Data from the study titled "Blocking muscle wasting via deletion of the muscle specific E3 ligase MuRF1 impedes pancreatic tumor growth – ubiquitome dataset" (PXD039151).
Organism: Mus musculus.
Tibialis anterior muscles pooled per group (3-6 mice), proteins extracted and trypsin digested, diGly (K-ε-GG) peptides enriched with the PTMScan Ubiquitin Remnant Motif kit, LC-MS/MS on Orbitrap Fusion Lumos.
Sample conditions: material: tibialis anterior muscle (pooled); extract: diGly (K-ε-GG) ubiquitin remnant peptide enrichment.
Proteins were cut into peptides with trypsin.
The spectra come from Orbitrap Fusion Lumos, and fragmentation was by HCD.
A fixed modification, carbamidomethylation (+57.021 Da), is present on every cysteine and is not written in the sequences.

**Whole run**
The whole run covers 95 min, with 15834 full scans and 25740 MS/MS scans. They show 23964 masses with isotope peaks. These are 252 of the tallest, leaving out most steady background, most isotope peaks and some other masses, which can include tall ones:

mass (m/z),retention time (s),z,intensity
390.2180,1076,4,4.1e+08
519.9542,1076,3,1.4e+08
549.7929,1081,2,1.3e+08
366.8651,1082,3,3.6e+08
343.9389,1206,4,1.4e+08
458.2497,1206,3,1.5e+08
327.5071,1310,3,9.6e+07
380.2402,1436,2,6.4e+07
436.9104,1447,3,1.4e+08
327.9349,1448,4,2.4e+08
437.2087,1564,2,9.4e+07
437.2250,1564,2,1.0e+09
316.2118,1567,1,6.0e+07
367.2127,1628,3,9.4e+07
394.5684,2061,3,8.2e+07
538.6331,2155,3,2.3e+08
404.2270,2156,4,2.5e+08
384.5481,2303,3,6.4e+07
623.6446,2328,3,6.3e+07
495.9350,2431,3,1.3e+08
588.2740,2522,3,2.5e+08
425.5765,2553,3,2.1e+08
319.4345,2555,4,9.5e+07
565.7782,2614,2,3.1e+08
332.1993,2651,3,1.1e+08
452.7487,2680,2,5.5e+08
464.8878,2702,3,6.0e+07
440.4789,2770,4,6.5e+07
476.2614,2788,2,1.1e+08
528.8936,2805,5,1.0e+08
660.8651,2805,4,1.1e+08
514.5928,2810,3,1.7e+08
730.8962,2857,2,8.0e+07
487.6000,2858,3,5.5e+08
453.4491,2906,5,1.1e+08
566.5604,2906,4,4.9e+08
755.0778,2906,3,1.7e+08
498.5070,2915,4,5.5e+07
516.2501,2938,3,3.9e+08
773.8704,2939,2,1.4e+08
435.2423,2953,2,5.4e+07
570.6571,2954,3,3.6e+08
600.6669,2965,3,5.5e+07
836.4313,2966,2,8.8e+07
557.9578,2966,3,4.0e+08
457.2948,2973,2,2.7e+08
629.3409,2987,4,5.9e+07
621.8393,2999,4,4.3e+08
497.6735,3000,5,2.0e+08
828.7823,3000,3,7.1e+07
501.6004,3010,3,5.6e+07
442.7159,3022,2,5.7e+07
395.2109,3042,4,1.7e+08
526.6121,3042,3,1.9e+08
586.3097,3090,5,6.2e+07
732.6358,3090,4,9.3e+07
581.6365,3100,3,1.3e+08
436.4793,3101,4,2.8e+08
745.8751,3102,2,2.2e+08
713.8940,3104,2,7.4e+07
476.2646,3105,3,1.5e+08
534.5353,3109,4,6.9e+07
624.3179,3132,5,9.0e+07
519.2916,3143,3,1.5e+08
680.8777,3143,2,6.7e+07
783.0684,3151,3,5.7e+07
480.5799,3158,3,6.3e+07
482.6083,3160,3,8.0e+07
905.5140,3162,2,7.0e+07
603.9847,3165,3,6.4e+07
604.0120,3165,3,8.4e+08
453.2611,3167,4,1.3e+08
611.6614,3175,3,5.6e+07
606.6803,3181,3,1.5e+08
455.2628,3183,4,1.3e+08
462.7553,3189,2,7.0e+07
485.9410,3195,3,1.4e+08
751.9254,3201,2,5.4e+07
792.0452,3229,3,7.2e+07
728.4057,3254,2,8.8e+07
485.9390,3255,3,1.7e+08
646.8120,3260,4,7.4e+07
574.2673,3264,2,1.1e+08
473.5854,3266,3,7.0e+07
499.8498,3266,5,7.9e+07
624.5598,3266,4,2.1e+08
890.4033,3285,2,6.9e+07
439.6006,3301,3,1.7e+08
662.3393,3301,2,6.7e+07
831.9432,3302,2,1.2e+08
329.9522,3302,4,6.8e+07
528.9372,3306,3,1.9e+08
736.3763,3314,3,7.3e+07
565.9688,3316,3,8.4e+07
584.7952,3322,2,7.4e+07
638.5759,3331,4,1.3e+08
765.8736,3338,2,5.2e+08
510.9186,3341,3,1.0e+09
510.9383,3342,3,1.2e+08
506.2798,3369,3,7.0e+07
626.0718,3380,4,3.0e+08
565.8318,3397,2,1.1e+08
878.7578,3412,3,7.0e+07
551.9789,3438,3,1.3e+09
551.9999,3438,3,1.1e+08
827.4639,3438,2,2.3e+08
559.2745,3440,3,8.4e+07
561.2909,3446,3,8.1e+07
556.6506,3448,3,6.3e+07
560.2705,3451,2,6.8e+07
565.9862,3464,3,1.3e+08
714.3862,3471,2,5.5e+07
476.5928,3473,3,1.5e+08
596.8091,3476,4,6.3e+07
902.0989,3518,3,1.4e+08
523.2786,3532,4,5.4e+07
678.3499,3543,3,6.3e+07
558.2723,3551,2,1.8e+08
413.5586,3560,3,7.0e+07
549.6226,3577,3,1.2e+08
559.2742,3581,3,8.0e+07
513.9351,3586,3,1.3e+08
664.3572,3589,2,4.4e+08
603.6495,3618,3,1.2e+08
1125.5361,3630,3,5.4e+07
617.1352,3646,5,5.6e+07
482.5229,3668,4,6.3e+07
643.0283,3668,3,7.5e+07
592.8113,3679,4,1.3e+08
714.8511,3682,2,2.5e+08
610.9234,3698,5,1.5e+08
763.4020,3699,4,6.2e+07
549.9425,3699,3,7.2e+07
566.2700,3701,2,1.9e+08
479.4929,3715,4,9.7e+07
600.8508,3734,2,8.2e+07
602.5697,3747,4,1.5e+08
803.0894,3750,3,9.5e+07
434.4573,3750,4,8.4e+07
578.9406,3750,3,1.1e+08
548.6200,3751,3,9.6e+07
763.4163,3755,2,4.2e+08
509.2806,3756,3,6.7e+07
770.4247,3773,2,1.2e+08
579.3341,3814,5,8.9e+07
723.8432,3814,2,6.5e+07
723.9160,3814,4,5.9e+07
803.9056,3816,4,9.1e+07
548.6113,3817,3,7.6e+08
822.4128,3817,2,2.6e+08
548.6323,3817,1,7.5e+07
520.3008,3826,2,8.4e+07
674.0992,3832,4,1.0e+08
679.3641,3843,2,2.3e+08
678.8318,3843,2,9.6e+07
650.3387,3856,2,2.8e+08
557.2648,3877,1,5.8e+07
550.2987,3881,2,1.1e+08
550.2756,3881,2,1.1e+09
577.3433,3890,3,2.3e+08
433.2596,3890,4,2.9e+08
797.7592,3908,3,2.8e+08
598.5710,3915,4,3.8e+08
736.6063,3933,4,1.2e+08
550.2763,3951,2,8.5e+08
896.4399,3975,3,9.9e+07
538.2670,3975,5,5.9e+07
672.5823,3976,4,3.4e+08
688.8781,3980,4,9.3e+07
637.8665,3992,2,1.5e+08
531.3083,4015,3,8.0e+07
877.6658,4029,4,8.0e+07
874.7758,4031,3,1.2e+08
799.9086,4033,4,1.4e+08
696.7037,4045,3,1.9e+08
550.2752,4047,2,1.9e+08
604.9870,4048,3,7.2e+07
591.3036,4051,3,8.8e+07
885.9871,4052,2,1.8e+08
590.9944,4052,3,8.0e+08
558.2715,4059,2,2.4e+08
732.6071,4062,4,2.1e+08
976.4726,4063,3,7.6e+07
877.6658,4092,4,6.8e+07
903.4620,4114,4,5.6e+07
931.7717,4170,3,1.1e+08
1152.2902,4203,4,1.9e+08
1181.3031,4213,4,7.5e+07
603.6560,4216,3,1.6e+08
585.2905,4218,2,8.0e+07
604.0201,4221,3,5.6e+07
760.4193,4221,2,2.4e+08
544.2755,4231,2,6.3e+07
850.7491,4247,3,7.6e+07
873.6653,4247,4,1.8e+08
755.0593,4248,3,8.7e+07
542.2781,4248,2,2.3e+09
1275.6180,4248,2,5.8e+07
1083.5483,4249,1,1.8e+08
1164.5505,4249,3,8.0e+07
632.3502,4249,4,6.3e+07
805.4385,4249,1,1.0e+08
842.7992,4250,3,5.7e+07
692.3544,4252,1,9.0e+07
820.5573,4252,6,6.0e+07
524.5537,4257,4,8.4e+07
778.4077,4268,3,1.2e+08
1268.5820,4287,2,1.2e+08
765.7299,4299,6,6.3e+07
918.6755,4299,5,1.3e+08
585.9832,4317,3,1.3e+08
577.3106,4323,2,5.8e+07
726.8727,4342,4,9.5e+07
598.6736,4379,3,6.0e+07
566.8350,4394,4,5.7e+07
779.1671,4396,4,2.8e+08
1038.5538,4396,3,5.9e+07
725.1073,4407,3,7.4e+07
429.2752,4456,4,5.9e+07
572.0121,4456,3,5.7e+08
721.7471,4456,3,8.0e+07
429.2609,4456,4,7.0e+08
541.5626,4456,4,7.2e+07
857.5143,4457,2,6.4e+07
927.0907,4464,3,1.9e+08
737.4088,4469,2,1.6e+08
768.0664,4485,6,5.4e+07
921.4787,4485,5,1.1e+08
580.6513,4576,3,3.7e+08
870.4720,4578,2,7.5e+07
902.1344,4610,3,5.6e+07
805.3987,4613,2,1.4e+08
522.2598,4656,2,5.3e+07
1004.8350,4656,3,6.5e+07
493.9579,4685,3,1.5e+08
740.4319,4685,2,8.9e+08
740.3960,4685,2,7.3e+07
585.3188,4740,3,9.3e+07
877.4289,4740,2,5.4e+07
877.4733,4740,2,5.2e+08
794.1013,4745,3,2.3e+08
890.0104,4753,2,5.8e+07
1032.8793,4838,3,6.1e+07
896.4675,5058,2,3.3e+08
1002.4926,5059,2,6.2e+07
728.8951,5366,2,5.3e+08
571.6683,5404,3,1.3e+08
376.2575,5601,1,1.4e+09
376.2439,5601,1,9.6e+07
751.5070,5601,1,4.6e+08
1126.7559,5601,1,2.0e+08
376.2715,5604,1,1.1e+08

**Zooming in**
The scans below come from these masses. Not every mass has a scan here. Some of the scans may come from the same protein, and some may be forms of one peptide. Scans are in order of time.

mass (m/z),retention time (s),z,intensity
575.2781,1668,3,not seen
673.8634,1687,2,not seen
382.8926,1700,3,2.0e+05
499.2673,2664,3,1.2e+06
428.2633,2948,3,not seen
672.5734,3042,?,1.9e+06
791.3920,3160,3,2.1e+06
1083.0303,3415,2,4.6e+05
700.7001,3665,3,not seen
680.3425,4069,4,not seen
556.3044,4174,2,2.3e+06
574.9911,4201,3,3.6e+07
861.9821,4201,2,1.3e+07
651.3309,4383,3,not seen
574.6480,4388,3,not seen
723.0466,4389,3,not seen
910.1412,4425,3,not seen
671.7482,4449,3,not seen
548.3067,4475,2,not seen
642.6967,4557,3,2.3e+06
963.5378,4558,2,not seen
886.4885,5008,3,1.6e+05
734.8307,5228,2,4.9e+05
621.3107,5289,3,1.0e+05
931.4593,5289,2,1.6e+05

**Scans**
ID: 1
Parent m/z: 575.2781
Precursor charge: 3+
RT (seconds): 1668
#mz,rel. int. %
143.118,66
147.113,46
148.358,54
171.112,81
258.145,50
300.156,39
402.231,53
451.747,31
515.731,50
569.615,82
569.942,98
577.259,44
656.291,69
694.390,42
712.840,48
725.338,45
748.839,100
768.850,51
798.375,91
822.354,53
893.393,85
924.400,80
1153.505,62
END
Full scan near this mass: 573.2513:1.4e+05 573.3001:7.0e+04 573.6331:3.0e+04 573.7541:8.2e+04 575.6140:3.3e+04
Annotated peaks:
a2 143.12
y1 147.11
b2 171.11
b3 300.16
y8^2 577.26
y10^2 656.29
y11^2 712.84
y6 924.40
y8 1153.51
Putative peptide: VAELSATQCCK[GG]NTK
Assignment confidence: fairly high
Could also be: none found
Protein: DDB1- and CUL4-associated factor 8 (Dcaf8, Q8N7N5)

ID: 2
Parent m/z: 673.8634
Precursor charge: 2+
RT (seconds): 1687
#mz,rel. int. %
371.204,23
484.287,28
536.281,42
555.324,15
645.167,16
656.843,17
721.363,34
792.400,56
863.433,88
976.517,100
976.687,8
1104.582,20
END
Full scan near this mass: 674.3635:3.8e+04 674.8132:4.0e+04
Annotated peaks:
b2 371.20
b3 484.29
y4 536.28
b4 555.32
y6 721.36
y7 792.40
y8 863.43
y9 976.52
y10 1104.58
Putative peptide: K[GG]QLAAGQPYTR
Assignment confidence: high
Could also be: none found
Protein: Cullin-associated NEDD8-dissociated protein 2 (Cand2, Q6ZQ73)

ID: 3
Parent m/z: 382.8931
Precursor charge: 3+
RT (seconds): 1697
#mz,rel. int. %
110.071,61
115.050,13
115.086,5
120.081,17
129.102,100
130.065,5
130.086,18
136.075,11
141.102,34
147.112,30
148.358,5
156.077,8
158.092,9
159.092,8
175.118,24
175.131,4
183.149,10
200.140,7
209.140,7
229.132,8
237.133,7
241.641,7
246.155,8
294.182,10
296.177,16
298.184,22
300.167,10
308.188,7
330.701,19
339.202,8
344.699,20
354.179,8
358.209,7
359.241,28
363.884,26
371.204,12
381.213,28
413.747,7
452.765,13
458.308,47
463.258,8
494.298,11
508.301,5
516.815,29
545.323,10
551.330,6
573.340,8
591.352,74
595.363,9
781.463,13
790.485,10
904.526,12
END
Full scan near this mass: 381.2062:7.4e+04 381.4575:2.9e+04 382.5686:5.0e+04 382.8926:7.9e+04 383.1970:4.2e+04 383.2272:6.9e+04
Annotated peaks:
F immonium 120.08
y1-H2O 129.10
y1-NH3 130.09
y1 147.11
y2 294.18
y5^2 296.18
y3 381.21
y8^2 452.77
y4 494.30
y5-H2O 573.34
y5 591.35
y7 790.49
y8 904.53
Putative peptide: K[GG]NAKPLSFK
Assignment confidence: high
Could also be: none found
Protein: Peptidyl-prolyl cis-trans isomerase FKBP3 (Fkbp3, Q62446)
Likely also present: HKVSVHVLAR (3+), giving y1 175.12, y2 246.16, y3 359.24, y4 458.31, b5 551.33, y5 595.36, y7 781.46

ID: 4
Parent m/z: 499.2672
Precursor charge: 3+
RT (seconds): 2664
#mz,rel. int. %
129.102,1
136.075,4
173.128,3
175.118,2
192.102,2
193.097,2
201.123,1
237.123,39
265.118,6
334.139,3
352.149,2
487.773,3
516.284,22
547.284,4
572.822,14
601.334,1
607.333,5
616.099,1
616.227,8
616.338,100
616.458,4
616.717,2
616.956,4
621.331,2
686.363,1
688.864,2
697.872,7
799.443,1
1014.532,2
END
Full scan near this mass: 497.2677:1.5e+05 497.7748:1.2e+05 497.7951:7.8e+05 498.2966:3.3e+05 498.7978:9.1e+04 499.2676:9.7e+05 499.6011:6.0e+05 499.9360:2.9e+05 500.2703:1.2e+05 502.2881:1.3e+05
Annotated peaks:
Y immonium 136.08
int(SL-CO) 173.13
y1 175.12
int(SL) 201.12
a2 237.12
b2 265.12
b3-H2O 334.14
b3 352.15
y9^2 487.77
y10^2 516.28
y5 547.28
y11^2 572.82
y12-H2O^2 607.33
y12^2 616.34
y6-NH3 686.36
y13-H2O^2 688.86
y13^2 697.87
y7-NH3 799.44
y10-NH3 1014.53
Putative peptide: TYSLGSALRPSTSR
Assignment confidence: high
Could also be: none found
Protein: Vimentin (Vim, P20152)

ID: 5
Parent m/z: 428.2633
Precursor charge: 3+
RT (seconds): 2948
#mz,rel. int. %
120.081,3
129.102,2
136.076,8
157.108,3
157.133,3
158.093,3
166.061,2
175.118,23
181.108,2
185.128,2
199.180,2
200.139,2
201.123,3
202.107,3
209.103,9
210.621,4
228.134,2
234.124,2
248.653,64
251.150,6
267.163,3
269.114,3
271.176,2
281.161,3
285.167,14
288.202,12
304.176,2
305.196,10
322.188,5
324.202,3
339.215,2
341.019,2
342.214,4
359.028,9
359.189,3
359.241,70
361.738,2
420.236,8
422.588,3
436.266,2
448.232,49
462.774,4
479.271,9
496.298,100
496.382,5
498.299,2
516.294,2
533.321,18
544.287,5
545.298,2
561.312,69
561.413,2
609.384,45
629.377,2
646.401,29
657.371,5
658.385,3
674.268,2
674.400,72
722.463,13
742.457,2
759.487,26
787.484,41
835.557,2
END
Annotated peaks:
Y immonium 136.08
y1-H2O 157.11
int(AL-CO) 157.13
y1-NH3 158.09
y1 175.12
int(HA-CO) 181.11
int(AL) 185.13
int(HA) 209.10
y4^2 248.65
int(LH) 251.15
y2-NH3 271.18
b4^2 281.16
b2 285.17
y2 288.20
y5^2 305.20
int(LHA) 322.19
y3-NH3 342.21
y3 359.24
y6^2 361.74
a3 420.24
precursor-NH3^3 422.59
b3 448.23
b7^2 462.77
y4-NH3 479.27
y4 496.30
b8^2 498.30
a4 533.32
b4-NH3 544.29
b4 561.31
y5 609.38
a5 646.40
b5-NH3 657.37
b5 674.40
y6 722.46
a6 759.49
b6 787.48
y7 835.56
Putative peptide: RQYLLLHALR
Assignment confidence: high
Could also be: none found
Protein: Cullin-associated NEDD8-dissociated protein 2 (Cand2, Q6ZQ73)

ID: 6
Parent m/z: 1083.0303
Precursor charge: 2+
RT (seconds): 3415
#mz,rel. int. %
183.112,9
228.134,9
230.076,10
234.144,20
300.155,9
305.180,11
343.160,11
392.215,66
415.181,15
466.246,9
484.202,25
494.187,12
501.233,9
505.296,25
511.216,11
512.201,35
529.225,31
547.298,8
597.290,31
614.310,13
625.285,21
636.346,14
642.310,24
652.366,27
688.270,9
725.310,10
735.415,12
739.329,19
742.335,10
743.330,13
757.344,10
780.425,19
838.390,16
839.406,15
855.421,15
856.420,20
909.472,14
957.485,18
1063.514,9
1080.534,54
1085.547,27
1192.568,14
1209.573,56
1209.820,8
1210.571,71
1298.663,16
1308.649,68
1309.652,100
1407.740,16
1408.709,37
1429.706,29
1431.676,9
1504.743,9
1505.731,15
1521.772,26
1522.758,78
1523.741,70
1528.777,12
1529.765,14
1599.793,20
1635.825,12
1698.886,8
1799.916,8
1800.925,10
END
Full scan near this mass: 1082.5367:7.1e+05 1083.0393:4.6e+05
Annotated peaks: no assignments
Putative peptide: unassigned

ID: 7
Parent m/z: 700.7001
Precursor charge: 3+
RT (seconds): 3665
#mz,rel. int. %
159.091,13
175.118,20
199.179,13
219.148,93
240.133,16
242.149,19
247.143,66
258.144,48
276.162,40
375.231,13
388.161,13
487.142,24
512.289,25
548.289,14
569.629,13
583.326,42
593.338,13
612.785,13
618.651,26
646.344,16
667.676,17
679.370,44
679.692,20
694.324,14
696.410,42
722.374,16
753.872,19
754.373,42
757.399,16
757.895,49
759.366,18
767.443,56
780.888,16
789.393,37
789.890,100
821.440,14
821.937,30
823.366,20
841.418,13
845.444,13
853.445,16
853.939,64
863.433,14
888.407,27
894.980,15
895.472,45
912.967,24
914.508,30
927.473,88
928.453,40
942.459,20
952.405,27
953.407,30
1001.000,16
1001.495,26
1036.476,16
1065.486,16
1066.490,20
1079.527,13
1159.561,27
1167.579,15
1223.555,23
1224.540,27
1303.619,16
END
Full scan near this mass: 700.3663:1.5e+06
Annotated peaks: no assignments
Putative peptide: no reliable match

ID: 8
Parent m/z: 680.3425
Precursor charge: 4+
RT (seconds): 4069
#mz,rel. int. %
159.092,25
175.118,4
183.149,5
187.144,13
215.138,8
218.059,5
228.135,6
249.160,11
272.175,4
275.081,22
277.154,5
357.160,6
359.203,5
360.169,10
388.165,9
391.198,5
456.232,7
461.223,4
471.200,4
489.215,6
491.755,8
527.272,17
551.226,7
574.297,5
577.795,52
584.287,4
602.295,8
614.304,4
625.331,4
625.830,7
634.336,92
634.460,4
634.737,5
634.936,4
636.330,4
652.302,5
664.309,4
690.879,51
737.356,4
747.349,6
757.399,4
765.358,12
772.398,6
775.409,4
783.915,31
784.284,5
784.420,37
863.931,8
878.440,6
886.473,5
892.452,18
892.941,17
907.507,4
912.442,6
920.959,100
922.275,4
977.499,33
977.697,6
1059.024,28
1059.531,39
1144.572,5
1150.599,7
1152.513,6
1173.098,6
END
Annotated peaks:
W immonium 159.09
y1 175.12
a2 187.14
b2 215.14
int(CG) 218.06
int(GGI) 228.14
int(IY-CO) 249.16
int(CGG) 275.08
int(IY) 277.15
b3-H2O 357.16
y3 359.20
int(CGGI) 388.17
int(GGIY) 391.20
y7^2 456.23
b5-H2O 471.20
b5 489.22
y8^2 491.76
y9^2 527.27
a6 574.30
y10^2 577.80
b6-H2O 584.29
b6 602.30
y16^3 614.30
y11-H2O^2 625.33
y11-NH3^2 625.83
y11^2 634.34
y12^2 690.88
b7-H2O 747.35
b7 765.36
y13-NH3^2 775.41
y13^2 783.92
y13^2 M+1 784.42
y14^2 863.93
b8 878.44
y15^2 892.45
y16-NH3^2 912.44
y16^2 920.96
y17^2 977.50
y18^2 1059.02
y18^2 M+1 1059.53
b11 1152.51
Putative peptide: ITCGGIYIGGCWILTAAHCVRPSR
Assignment confidence: high
Could also be: none found
Protein: Complement factor I (Cfi, Q61129)

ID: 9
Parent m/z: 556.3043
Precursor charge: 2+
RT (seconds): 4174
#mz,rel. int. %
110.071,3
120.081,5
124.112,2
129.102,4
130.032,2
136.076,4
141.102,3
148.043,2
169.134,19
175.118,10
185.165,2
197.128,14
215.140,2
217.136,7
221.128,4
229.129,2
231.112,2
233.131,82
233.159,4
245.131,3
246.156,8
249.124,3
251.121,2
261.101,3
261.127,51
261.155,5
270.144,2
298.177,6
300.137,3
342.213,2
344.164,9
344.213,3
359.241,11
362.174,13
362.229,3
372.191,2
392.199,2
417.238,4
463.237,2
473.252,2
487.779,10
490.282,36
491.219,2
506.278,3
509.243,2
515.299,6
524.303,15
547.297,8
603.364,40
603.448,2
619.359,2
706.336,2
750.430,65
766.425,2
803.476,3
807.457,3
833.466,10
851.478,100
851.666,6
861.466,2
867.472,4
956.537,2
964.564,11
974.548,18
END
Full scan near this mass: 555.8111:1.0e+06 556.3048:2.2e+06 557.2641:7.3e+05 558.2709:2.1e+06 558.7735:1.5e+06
Annotated peaks:
F immonium 120.08
y1 175.12
b2-CH4SO 197.13
int(LT) 215.14
int(IM-CO) 217.14
int(TF-CO) 221.13
y2-NH3 229.13
int(TF-H2O) 231.11
a2 233.13
int(IM) 245.13
y2 246.16
int(TF) 249.12
b2 261.13
b3-CH4SO 298.18
y3-NH3 342.21
b3-H2O 344.16
y3 359.24
b3 362.17
int(FIM) 392.20
y7-H2O^2 417.24
y4-NH3 473.25
y4 490.28
b4 509.24
precursor-CH4SO^2 524.30
precursor-H2O^2 547.30
y5 603.36
y6 750.43
y7-H2O 833.47
y7 851.48
y8 964.56
Putative peptide: M[Oxidation]LTFIMLAR
Assignment confidence: high
Could also be: none found
Protein: Cullin-associated NEDD8-dissociated protein 2 (Cand2, Q6ZQ73)

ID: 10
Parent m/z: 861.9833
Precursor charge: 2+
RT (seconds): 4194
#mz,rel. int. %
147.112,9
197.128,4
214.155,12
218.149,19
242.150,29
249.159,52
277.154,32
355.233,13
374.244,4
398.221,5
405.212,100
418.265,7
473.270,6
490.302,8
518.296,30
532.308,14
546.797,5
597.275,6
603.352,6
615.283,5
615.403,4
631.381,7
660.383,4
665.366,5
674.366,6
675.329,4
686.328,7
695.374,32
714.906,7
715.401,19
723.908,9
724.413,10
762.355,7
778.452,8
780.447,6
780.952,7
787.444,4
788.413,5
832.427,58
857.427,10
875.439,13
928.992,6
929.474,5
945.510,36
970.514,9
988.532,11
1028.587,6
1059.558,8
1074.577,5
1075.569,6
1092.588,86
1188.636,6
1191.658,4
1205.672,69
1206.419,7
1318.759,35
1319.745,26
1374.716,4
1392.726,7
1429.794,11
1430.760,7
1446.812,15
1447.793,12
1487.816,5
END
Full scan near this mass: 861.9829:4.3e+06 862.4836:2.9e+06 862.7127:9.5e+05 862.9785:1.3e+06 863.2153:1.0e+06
Annotated peaks:
y1 147.11
int(LQ-CO) 214.16
y2 218.15
int(LQ) 242.15
a2 249.16
b2 277.15
int(LQI) 355.23
int(IIF) 374.24
int(FLH) 398.22
b3 405.21
y4 418.27
y8^2 473.27
a4 490.30
b4 518.30
y5 532.31
y9^2 546.80
b5 631.38
y6 695.37
y12-H2O^2 714.91
y12-NH3^2 715.40
y12^2 723.91
y12^2 M+1 724.41
b6 778.45
y13^2 780.45
y13^2 M+1 780.95
y7 832.43
y8 945.51
b8 1028.59
y9-H2O 1074.58
y9-NH3 1075.57
y9 1092.59
y10-NH3 1188.64
b9 1191.66
y10 1205.67
y11 1318.76
b11-H2O 1374.72
b11 1392.73
y12-NH3 1429.79
y12 1446.81
b12-H2O 1487.82
Putative peptide: YLQIIFLHYNSIAK
Assignment confidence: high
Could also be: none found
Protein: Asporin (Aspn, Q99MQ4)

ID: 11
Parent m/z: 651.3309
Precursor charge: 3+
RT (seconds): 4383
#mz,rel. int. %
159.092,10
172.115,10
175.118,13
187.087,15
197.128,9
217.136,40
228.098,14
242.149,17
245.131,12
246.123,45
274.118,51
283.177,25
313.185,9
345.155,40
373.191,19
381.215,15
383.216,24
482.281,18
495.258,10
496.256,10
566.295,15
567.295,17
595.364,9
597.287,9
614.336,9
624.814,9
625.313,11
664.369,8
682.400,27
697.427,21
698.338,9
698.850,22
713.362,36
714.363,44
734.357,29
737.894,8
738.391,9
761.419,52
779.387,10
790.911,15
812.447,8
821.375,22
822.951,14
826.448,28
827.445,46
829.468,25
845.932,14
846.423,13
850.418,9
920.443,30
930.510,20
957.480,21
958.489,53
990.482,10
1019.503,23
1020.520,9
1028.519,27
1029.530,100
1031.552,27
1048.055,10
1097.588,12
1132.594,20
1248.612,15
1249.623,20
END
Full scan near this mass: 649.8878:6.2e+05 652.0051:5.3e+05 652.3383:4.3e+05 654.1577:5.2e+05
Annotated peaks:
y1 175.12
a2 217.14
b2 245.13
int(QLA) 313.19
b3 373.19
y3 383.22
y4 482.28
y5 595.36
y11^2 624.81
y11^2 M+1 625.31
y6 682.40
y12^2 698.34
y7-NH3 812.45
y7 829.47
y15-NH3^2 845.93
y8 930.51
y9 1031.55
y11 1248.61
y11 M+1 1249.62
Putative peptide: MLQLAFGCTTFSLVAHR
Assignment confidence: fairly high
Could also be: none found
Protein: Myeloid-associated differentiation marker-like protein 2 (Myadml2, Q08AU7)

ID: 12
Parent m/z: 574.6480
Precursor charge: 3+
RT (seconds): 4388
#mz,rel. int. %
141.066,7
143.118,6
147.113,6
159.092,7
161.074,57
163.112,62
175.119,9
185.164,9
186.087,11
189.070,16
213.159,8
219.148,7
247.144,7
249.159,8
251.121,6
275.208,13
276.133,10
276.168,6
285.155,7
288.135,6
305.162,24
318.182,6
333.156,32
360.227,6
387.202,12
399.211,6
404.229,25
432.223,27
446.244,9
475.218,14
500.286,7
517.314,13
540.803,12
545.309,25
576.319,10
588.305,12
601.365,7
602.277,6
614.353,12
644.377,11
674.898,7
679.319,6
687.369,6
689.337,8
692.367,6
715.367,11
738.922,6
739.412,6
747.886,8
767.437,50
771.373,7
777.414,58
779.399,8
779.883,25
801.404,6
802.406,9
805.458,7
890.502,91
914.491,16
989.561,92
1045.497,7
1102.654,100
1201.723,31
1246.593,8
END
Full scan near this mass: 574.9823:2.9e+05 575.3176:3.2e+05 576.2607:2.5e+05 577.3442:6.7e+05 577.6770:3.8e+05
Annotated peaks: no assignments
Putative peptide: unknown

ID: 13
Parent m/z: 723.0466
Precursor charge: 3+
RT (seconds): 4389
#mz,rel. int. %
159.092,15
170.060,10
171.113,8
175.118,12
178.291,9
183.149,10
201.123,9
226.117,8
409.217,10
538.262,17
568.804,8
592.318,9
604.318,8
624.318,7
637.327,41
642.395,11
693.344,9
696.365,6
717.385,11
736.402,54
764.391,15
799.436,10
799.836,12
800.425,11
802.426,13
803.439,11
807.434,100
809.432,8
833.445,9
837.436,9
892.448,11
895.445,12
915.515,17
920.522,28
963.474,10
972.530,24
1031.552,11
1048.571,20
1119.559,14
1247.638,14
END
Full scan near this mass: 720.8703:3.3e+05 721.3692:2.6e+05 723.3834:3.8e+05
Annotated peaks:
int(LG) 171.11
y1 175.12
y3 409.22
y4 538.26
b11^2 624.32
y5 637.33
b6 642.40
precursor-NH3^3 717.39
y6 736.40
b7 802.43
y7 807.43
b8 915.52
y8 920.52
b9 972.53
y9-NH3 1031.55
y9 1048.57
b10 1119.56
b11 1247.64
Putative peptide: KPFLGVCLGM[Oxidation]QLAVVEFSR
Assignment confidence: fairly high
Could also be: none found
Protein: CTP synthase 1 (Ctps1, P70698)

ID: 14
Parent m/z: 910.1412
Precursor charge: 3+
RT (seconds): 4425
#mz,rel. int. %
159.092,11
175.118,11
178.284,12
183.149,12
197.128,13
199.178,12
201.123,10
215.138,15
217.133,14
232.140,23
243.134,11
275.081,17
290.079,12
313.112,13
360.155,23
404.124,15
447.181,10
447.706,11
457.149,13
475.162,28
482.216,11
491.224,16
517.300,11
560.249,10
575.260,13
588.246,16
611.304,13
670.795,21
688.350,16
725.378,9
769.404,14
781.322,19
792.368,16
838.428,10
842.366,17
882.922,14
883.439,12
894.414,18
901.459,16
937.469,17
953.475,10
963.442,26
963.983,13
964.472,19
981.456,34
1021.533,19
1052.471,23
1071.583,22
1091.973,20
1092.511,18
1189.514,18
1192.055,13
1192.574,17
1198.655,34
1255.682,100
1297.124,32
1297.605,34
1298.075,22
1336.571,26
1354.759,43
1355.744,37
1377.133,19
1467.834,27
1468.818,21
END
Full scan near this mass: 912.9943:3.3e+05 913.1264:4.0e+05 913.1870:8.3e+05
Annotated peaks:
b3 275.08
b4 404.12
b5-H2O 457.15
b5 475.16
y4 517.30
a6 560.25
b6 588.25
y10 1198.66
y11 1255.68
y12 1354.76
y13 1467.83
Putative peptide: GGCEAIVDTGTSLLVGPVEEVKELQK
Assignment confidence: fairly high
Could also be: none found
Protein: Cathepsin D (Ctsd, P18242)

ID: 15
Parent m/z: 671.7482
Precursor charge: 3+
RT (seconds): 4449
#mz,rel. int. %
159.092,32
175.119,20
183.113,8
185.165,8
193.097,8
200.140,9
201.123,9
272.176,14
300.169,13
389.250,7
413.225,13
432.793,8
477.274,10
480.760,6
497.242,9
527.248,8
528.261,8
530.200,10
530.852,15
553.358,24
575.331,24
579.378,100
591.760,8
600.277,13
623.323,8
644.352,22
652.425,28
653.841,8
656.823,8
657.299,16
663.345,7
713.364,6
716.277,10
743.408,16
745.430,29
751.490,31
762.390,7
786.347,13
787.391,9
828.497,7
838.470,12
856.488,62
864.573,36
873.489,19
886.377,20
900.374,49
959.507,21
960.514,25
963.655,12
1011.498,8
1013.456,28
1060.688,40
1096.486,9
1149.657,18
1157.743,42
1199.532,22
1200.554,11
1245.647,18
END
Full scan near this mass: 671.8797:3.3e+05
Annotated peaks:
W immonium 159.09
y1 175.12
int(SL-H2O) 183.11
y3-NH3^2 200.14
int(SL) 201.12
int(LW-CO) 272.18
int(LW) 300.17
y7^2 432.79
b8^2 477.27
y9^2 530.85
y4 553.36
b10^2 575.33
y10^2 579.38
y5 652.43
b6 743.41
y6 751.49
a7 828.50
b7-H2O 838.47
b7 856.49
y7 864.57
y8 963.66
y9 1060.69
b10 1149.66
y10 1157.74
Putative peptide: KLDLWSLPPVLVVHLKR
Assignment confidence: high
Could also be: none found
Protein: Ubiquitin carboxyl-terminal hydrolase 15 (Usp15, Q8R5H1)

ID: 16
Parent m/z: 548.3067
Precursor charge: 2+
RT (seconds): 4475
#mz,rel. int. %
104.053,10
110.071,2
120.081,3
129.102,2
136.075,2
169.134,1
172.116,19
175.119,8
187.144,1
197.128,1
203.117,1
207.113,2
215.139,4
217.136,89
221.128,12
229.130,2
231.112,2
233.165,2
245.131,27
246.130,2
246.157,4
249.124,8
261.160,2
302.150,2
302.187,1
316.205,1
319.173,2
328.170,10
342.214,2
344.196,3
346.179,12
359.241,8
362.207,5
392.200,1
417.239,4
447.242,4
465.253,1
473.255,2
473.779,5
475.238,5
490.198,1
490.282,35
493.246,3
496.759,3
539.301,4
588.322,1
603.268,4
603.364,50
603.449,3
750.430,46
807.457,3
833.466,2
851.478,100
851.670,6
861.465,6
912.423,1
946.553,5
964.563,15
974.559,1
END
Against scan 9, the neutral mass is about 16.00 Da lighter. Shared peaks include that scan's y1, y2, y3, y4, y5, y6, y7 and y8. Shifted by that mass: scan 9's b2 to 245.13, b3 to 346.18, b4 to 493.25.
Annotated peaks:
M immonium 104.05
F immonium 120.08
y1 175.12
int(LT-CO) 187.14
int(LT-H2O) 197.13
int(LT) 215.14
a2 217.14
int(TF-CO) 221.13
y2-NH3 229.13
int(TF-H2O) 231.11
int(FI-CO) 233.17
b2 245.13
y2 246.16
int(TF) 249.12
int(FI) 261.16
y5^2 302.19
b3-H2O 328.17
y3-NH3 342.21
int(LTF-H2O) 344.20
b3 346.18
y3 359.24
int(LTF) 362.21
int(FIM) 392.20
y7-H2O^2 417.24
a4 465.25
y4-NH3 473.26
y8-H2O^2 473.78
b4-H2O 475.24
y4 490.28
b4 493.25
precursor-H2O^2 539.30
b5-H2O 588.32
y5 603.36
y6 750.43
y7-H2O 833.47
y7 851.48
y8-H2O 946.55
y8 964.56
Putative peptide: MLTFIMLAR
Assignment confidence: high
Could also be: none found
Protein: Cullin-associated NEDD8-dissociated protein 2 (Cand2, Q6ZQ73)

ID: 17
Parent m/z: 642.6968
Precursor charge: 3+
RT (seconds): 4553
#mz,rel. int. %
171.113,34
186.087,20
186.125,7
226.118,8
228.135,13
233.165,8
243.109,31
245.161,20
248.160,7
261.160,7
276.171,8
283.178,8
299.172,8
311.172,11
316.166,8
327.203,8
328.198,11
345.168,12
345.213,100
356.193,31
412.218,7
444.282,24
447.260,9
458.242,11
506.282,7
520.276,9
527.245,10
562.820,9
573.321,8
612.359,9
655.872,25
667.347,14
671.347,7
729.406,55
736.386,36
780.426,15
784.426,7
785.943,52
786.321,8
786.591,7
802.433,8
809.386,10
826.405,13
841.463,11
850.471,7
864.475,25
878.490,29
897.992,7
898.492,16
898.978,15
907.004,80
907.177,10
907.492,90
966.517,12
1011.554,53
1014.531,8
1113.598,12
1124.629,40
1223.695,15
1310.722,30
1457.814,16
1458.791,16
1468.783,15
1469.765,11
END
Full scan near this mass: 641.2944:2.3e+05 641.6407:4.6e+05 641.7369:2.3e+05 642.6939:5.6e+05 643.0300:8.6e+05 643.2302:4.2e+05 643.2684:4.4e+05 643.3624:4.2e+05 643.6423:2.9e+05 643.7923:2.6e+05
Annotated peaks:
b2 171.11
int(GQ) 186.09
b3 228.14
int(LF-CO) 233.17
int(GGQ) 243.11
y2 248.16
int(LF) 261.16
int(FK) 276.17
int(GQL) 299.17
y3-H2O 327.20
a4 328.20
y3 345.21
b4 356.19
y4 444.28
int(LFSV) 447.26
y8^2 506.28
int(KYEV) 520.28
y9^2 562.82
y5 573.32
y10^2 612.36
y11^2 655.87
y12^2 729.41
y6 736.39
b8-H2O 784.43
y13^2 785.94
b8 802.43
y14-NH3^2 841.46
y7 864.48
y15^2 878.49
y16-H2O^2 897.99
b9-NH3 898.49
y16^2 907.00
y8 1011.55
y9 1124.63
y10 1223.70
y11 1310.72
y12 1457.81
Putative peptide: LGGQLFSVIFKYEVPTK
Assignment confidence: high
Could also be: none found
Protein: 4'-phosphopantetheine phosphatase (Pank4, Q80YV4)

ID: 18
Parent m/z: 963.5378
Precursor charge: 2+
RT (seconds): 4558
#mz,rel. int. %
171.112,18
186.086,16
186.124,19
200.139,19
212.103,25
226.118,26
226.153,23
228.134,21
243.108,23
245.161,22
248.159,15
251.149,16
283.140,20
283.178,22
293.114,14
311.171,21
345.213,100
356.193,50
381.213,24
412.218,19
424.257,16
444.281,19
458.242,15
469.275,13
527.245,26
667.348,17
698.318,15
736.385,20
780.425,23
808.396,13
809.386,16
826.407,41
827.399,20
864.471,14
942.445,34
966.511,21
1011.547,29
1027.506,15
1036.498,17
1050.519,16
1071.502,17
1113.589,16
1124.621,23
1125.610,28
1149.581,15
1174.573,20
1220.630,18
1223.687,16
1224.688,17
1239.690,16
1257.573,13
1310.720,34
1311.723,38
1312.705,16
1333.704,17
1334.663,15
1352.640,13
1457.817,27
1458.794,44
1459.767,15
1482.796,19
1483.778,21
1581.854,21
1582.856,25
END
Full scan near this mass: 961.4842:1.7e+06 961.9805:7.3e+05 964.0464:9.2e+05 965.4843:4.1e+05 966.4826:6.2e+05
Same neutral mass as scan 17, at another charge and at about the same time. Recurring here: scan 17's y4, y6, y7, y8, y9, y10, y11 and y12.
Annotated peaks:
b2 171.11
a3 200.14
b3 228.13
int(GGQ) 243.11
y2 248.16
y3 345.21
b4 356.19
y4 444.28
b5 469.28
y6 736.39
y7 864.47
y8 1011.55
y9 1124.62
y10 1223.69
y10 M+1 1224.69
y11 1310.72
y11 M+1 1311.72
y12 1457.82
b13 1482.80
b14 1581.85
b14 M+1 1582.86
Putative peptide: LGGQLFSVIFKYEVPTK
Assignment confidence: high
Could also be: none found
Protein: 4'-phosphopantetheine phosphatase (Pank4, Q80YV4)

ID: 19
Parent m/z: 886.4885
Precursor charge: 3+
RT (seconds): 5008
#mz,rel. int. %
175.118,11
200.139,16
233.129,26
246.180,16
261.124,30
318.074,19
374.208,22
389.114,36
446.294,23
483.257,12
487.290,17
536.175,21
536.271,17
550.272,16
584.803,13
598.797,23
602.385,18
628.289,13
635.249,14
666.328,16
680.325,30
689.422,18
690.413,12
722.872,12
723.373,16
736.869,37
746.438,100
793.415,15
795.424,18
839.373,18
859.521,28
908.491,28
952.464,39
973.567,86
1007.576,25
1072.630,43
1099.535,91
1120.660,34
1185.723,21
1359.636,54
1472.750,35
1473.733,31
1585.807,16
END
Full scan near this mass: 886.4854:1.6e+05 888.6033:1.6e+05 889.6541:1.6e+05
Annotated peaks:
int(PY-CO) 233.13
y2 246.18
int(PY) 261.12
int(PYL) 374.21
y4 446.29
y10^2 487.29
b9^2 550.27
b10^2 598.80
y6 602.39
b5 628.29
b11^2 680.33
y7 689.42
b12^2 736.87
y8 746.44
b13^2 793.42
b7 839.37
y9 859.52
b8 952.46
y10 973.57
y11 1072.63
b9 1099.54
y12 1185.72
b11 1359.64
b12 1472.75
b13 1585.81
Putative peptide: FQTNHPNIFPYLLVNIGSGVSIVK
Assignment confidence: high
Could also be: none found
Protein: 4'-phosphopantetheine phosphatase (Pank4, Q80YV4)

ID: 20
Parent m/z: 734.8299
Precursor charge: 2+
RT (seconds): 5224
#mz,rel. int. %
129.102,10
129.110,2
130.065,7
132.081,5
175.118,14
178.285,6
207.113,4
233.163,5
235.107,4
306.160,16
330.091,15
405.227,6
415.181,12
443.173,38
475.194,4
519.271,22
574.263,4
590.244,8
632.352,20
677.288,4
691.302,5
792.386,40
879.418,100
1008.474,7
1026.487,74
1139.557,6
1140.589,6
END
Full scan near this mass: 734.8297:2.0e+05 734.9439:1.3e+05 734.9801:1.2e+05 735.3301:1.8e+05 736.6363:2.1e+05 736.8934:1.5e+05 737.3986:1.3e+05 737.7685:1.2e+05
Annotated peaks: no assignments
Putative peptide: no reliable match

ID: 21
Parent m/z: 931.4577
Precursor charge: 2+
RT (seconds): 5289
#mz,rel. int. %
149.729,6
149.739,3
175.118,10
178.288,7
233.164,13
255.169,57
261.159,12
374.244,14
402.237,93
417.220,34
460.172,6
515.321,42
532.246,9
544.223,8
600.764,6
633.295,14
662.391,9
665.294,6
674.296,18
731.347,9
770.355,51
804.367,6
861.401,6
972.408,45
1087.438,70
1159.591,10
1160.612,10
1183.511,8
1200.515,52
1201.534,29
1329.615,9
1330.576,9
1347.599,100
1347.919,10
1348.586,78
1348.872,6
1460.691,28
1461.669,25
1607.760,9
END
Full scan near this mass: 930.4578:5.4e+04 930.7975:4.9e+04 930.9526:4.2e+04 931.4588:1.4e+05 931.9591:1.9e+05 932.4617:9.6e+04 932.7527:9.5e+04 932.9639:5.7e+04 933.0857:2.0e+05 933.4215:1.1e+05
Annotated peaks:
y1 175.12
int(LF-CO) 233.16
b2 255.17
int(LF) 261.16
a3 374.24
b3 402.24
y3 417.22
b4 515.32
y4 532.25
y9^2 544.22
y10^2 600.76
y5 633.30
b5 662.39
y11-H2O^2 665.29
y11^2 674.30
y6 770.36
y13^2 804.37
y8 972.41
y9 1087.44
y10 1200.52
y11-NH3 1330.58
y11 1347.60
y12 1460.69
y13 1607.76
Putative peptide: [Formyl]-ILFIFIDSDHTDNQR
Assignment confidence: fairly high
Could also be: none found
Protein: Protein disulfide-isomerase (P4hb, P09103)

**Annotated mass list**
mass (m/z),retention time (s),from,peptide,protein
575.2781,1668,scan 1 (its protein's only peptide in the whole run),VAELSATQCCK[GG]NTK,Dcaf8 (rests on one peptide)
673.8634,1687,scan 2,K[GG]QLAAGQPYTR,Cand2
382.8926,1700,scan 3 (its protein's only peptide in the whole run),K[GG]NAKPLSFK,Fkbp3 (rests on one peptide)
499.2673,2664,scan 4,TYSLGSALRPSTSR,Vim
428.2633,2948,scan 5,RQYLLLHALR,Cand2
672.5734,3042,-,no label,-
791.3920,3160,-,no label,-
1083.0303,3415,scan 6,no label,-
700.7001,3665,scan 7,no label,-
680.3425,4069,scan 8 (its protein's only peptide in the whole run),ITCGGIYIGGCWILTAAHCVRPSR,Cfi (rests on one peptide)
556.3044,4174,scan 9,M[Oxidation]LTFIMLAR,Cand2
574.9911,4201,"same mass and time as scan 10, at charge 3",YLQIIFLHYNSIAK,Aspn
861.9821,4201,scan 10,YLQIIFLHYNSIAK,Aspn
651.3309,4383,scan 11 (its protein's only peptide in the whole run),MLQLAFGCTTFSLVAHR,Myadml2 (rests on one peptide)
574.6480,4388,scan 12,no label,-
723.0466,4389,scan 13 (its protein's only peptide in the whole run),KPFLGVCLGM[Oxidation]QLAVVEFSR,Ctps1 (rests on one peptide)
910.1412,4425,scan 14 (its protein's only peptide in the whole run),GGCEAIVDTGTSLLVGPVEEVKELQK,Ctsd (rests on one peptide)
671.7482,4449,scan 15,KLDLWSLPPVLVVHLKR,Usp15
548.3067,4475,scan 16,MLTFIMLAR,Cand2
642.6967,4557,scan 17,LGGQLFSVIFKYEVPTK,Pank4
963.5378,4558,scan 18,LGGQLFSVIFKYEVPTK,Pank4
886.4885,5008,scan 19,FQTNHPNIFPYLLVNIGSGVSIVK,Pank4
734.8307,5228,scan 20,no label,-
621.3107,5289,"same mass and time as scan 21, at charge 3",[Formyl]-ILFIFIDSDHTDNQR,P4hb
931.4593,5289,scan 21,[Formyl]-ILFIFIDSDHTDNQR,P4hb

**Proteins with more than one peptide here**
- Scans 2, 5, 9 and 16: 3 peptides of Cullin-associated NEDD8-dissociated protein 2 (Cand2, Q6ZQ73). These scans cover residues 909-918, 976-986 and 1125-1133 of its 1235 residues.
- Scans 17, 18 and 19: 2 peptides of 4'-phosphopantetheine phosphatase (Pank4, Q80YV4). These scans cover residues 179-202 and 804-820 of its 820 residues.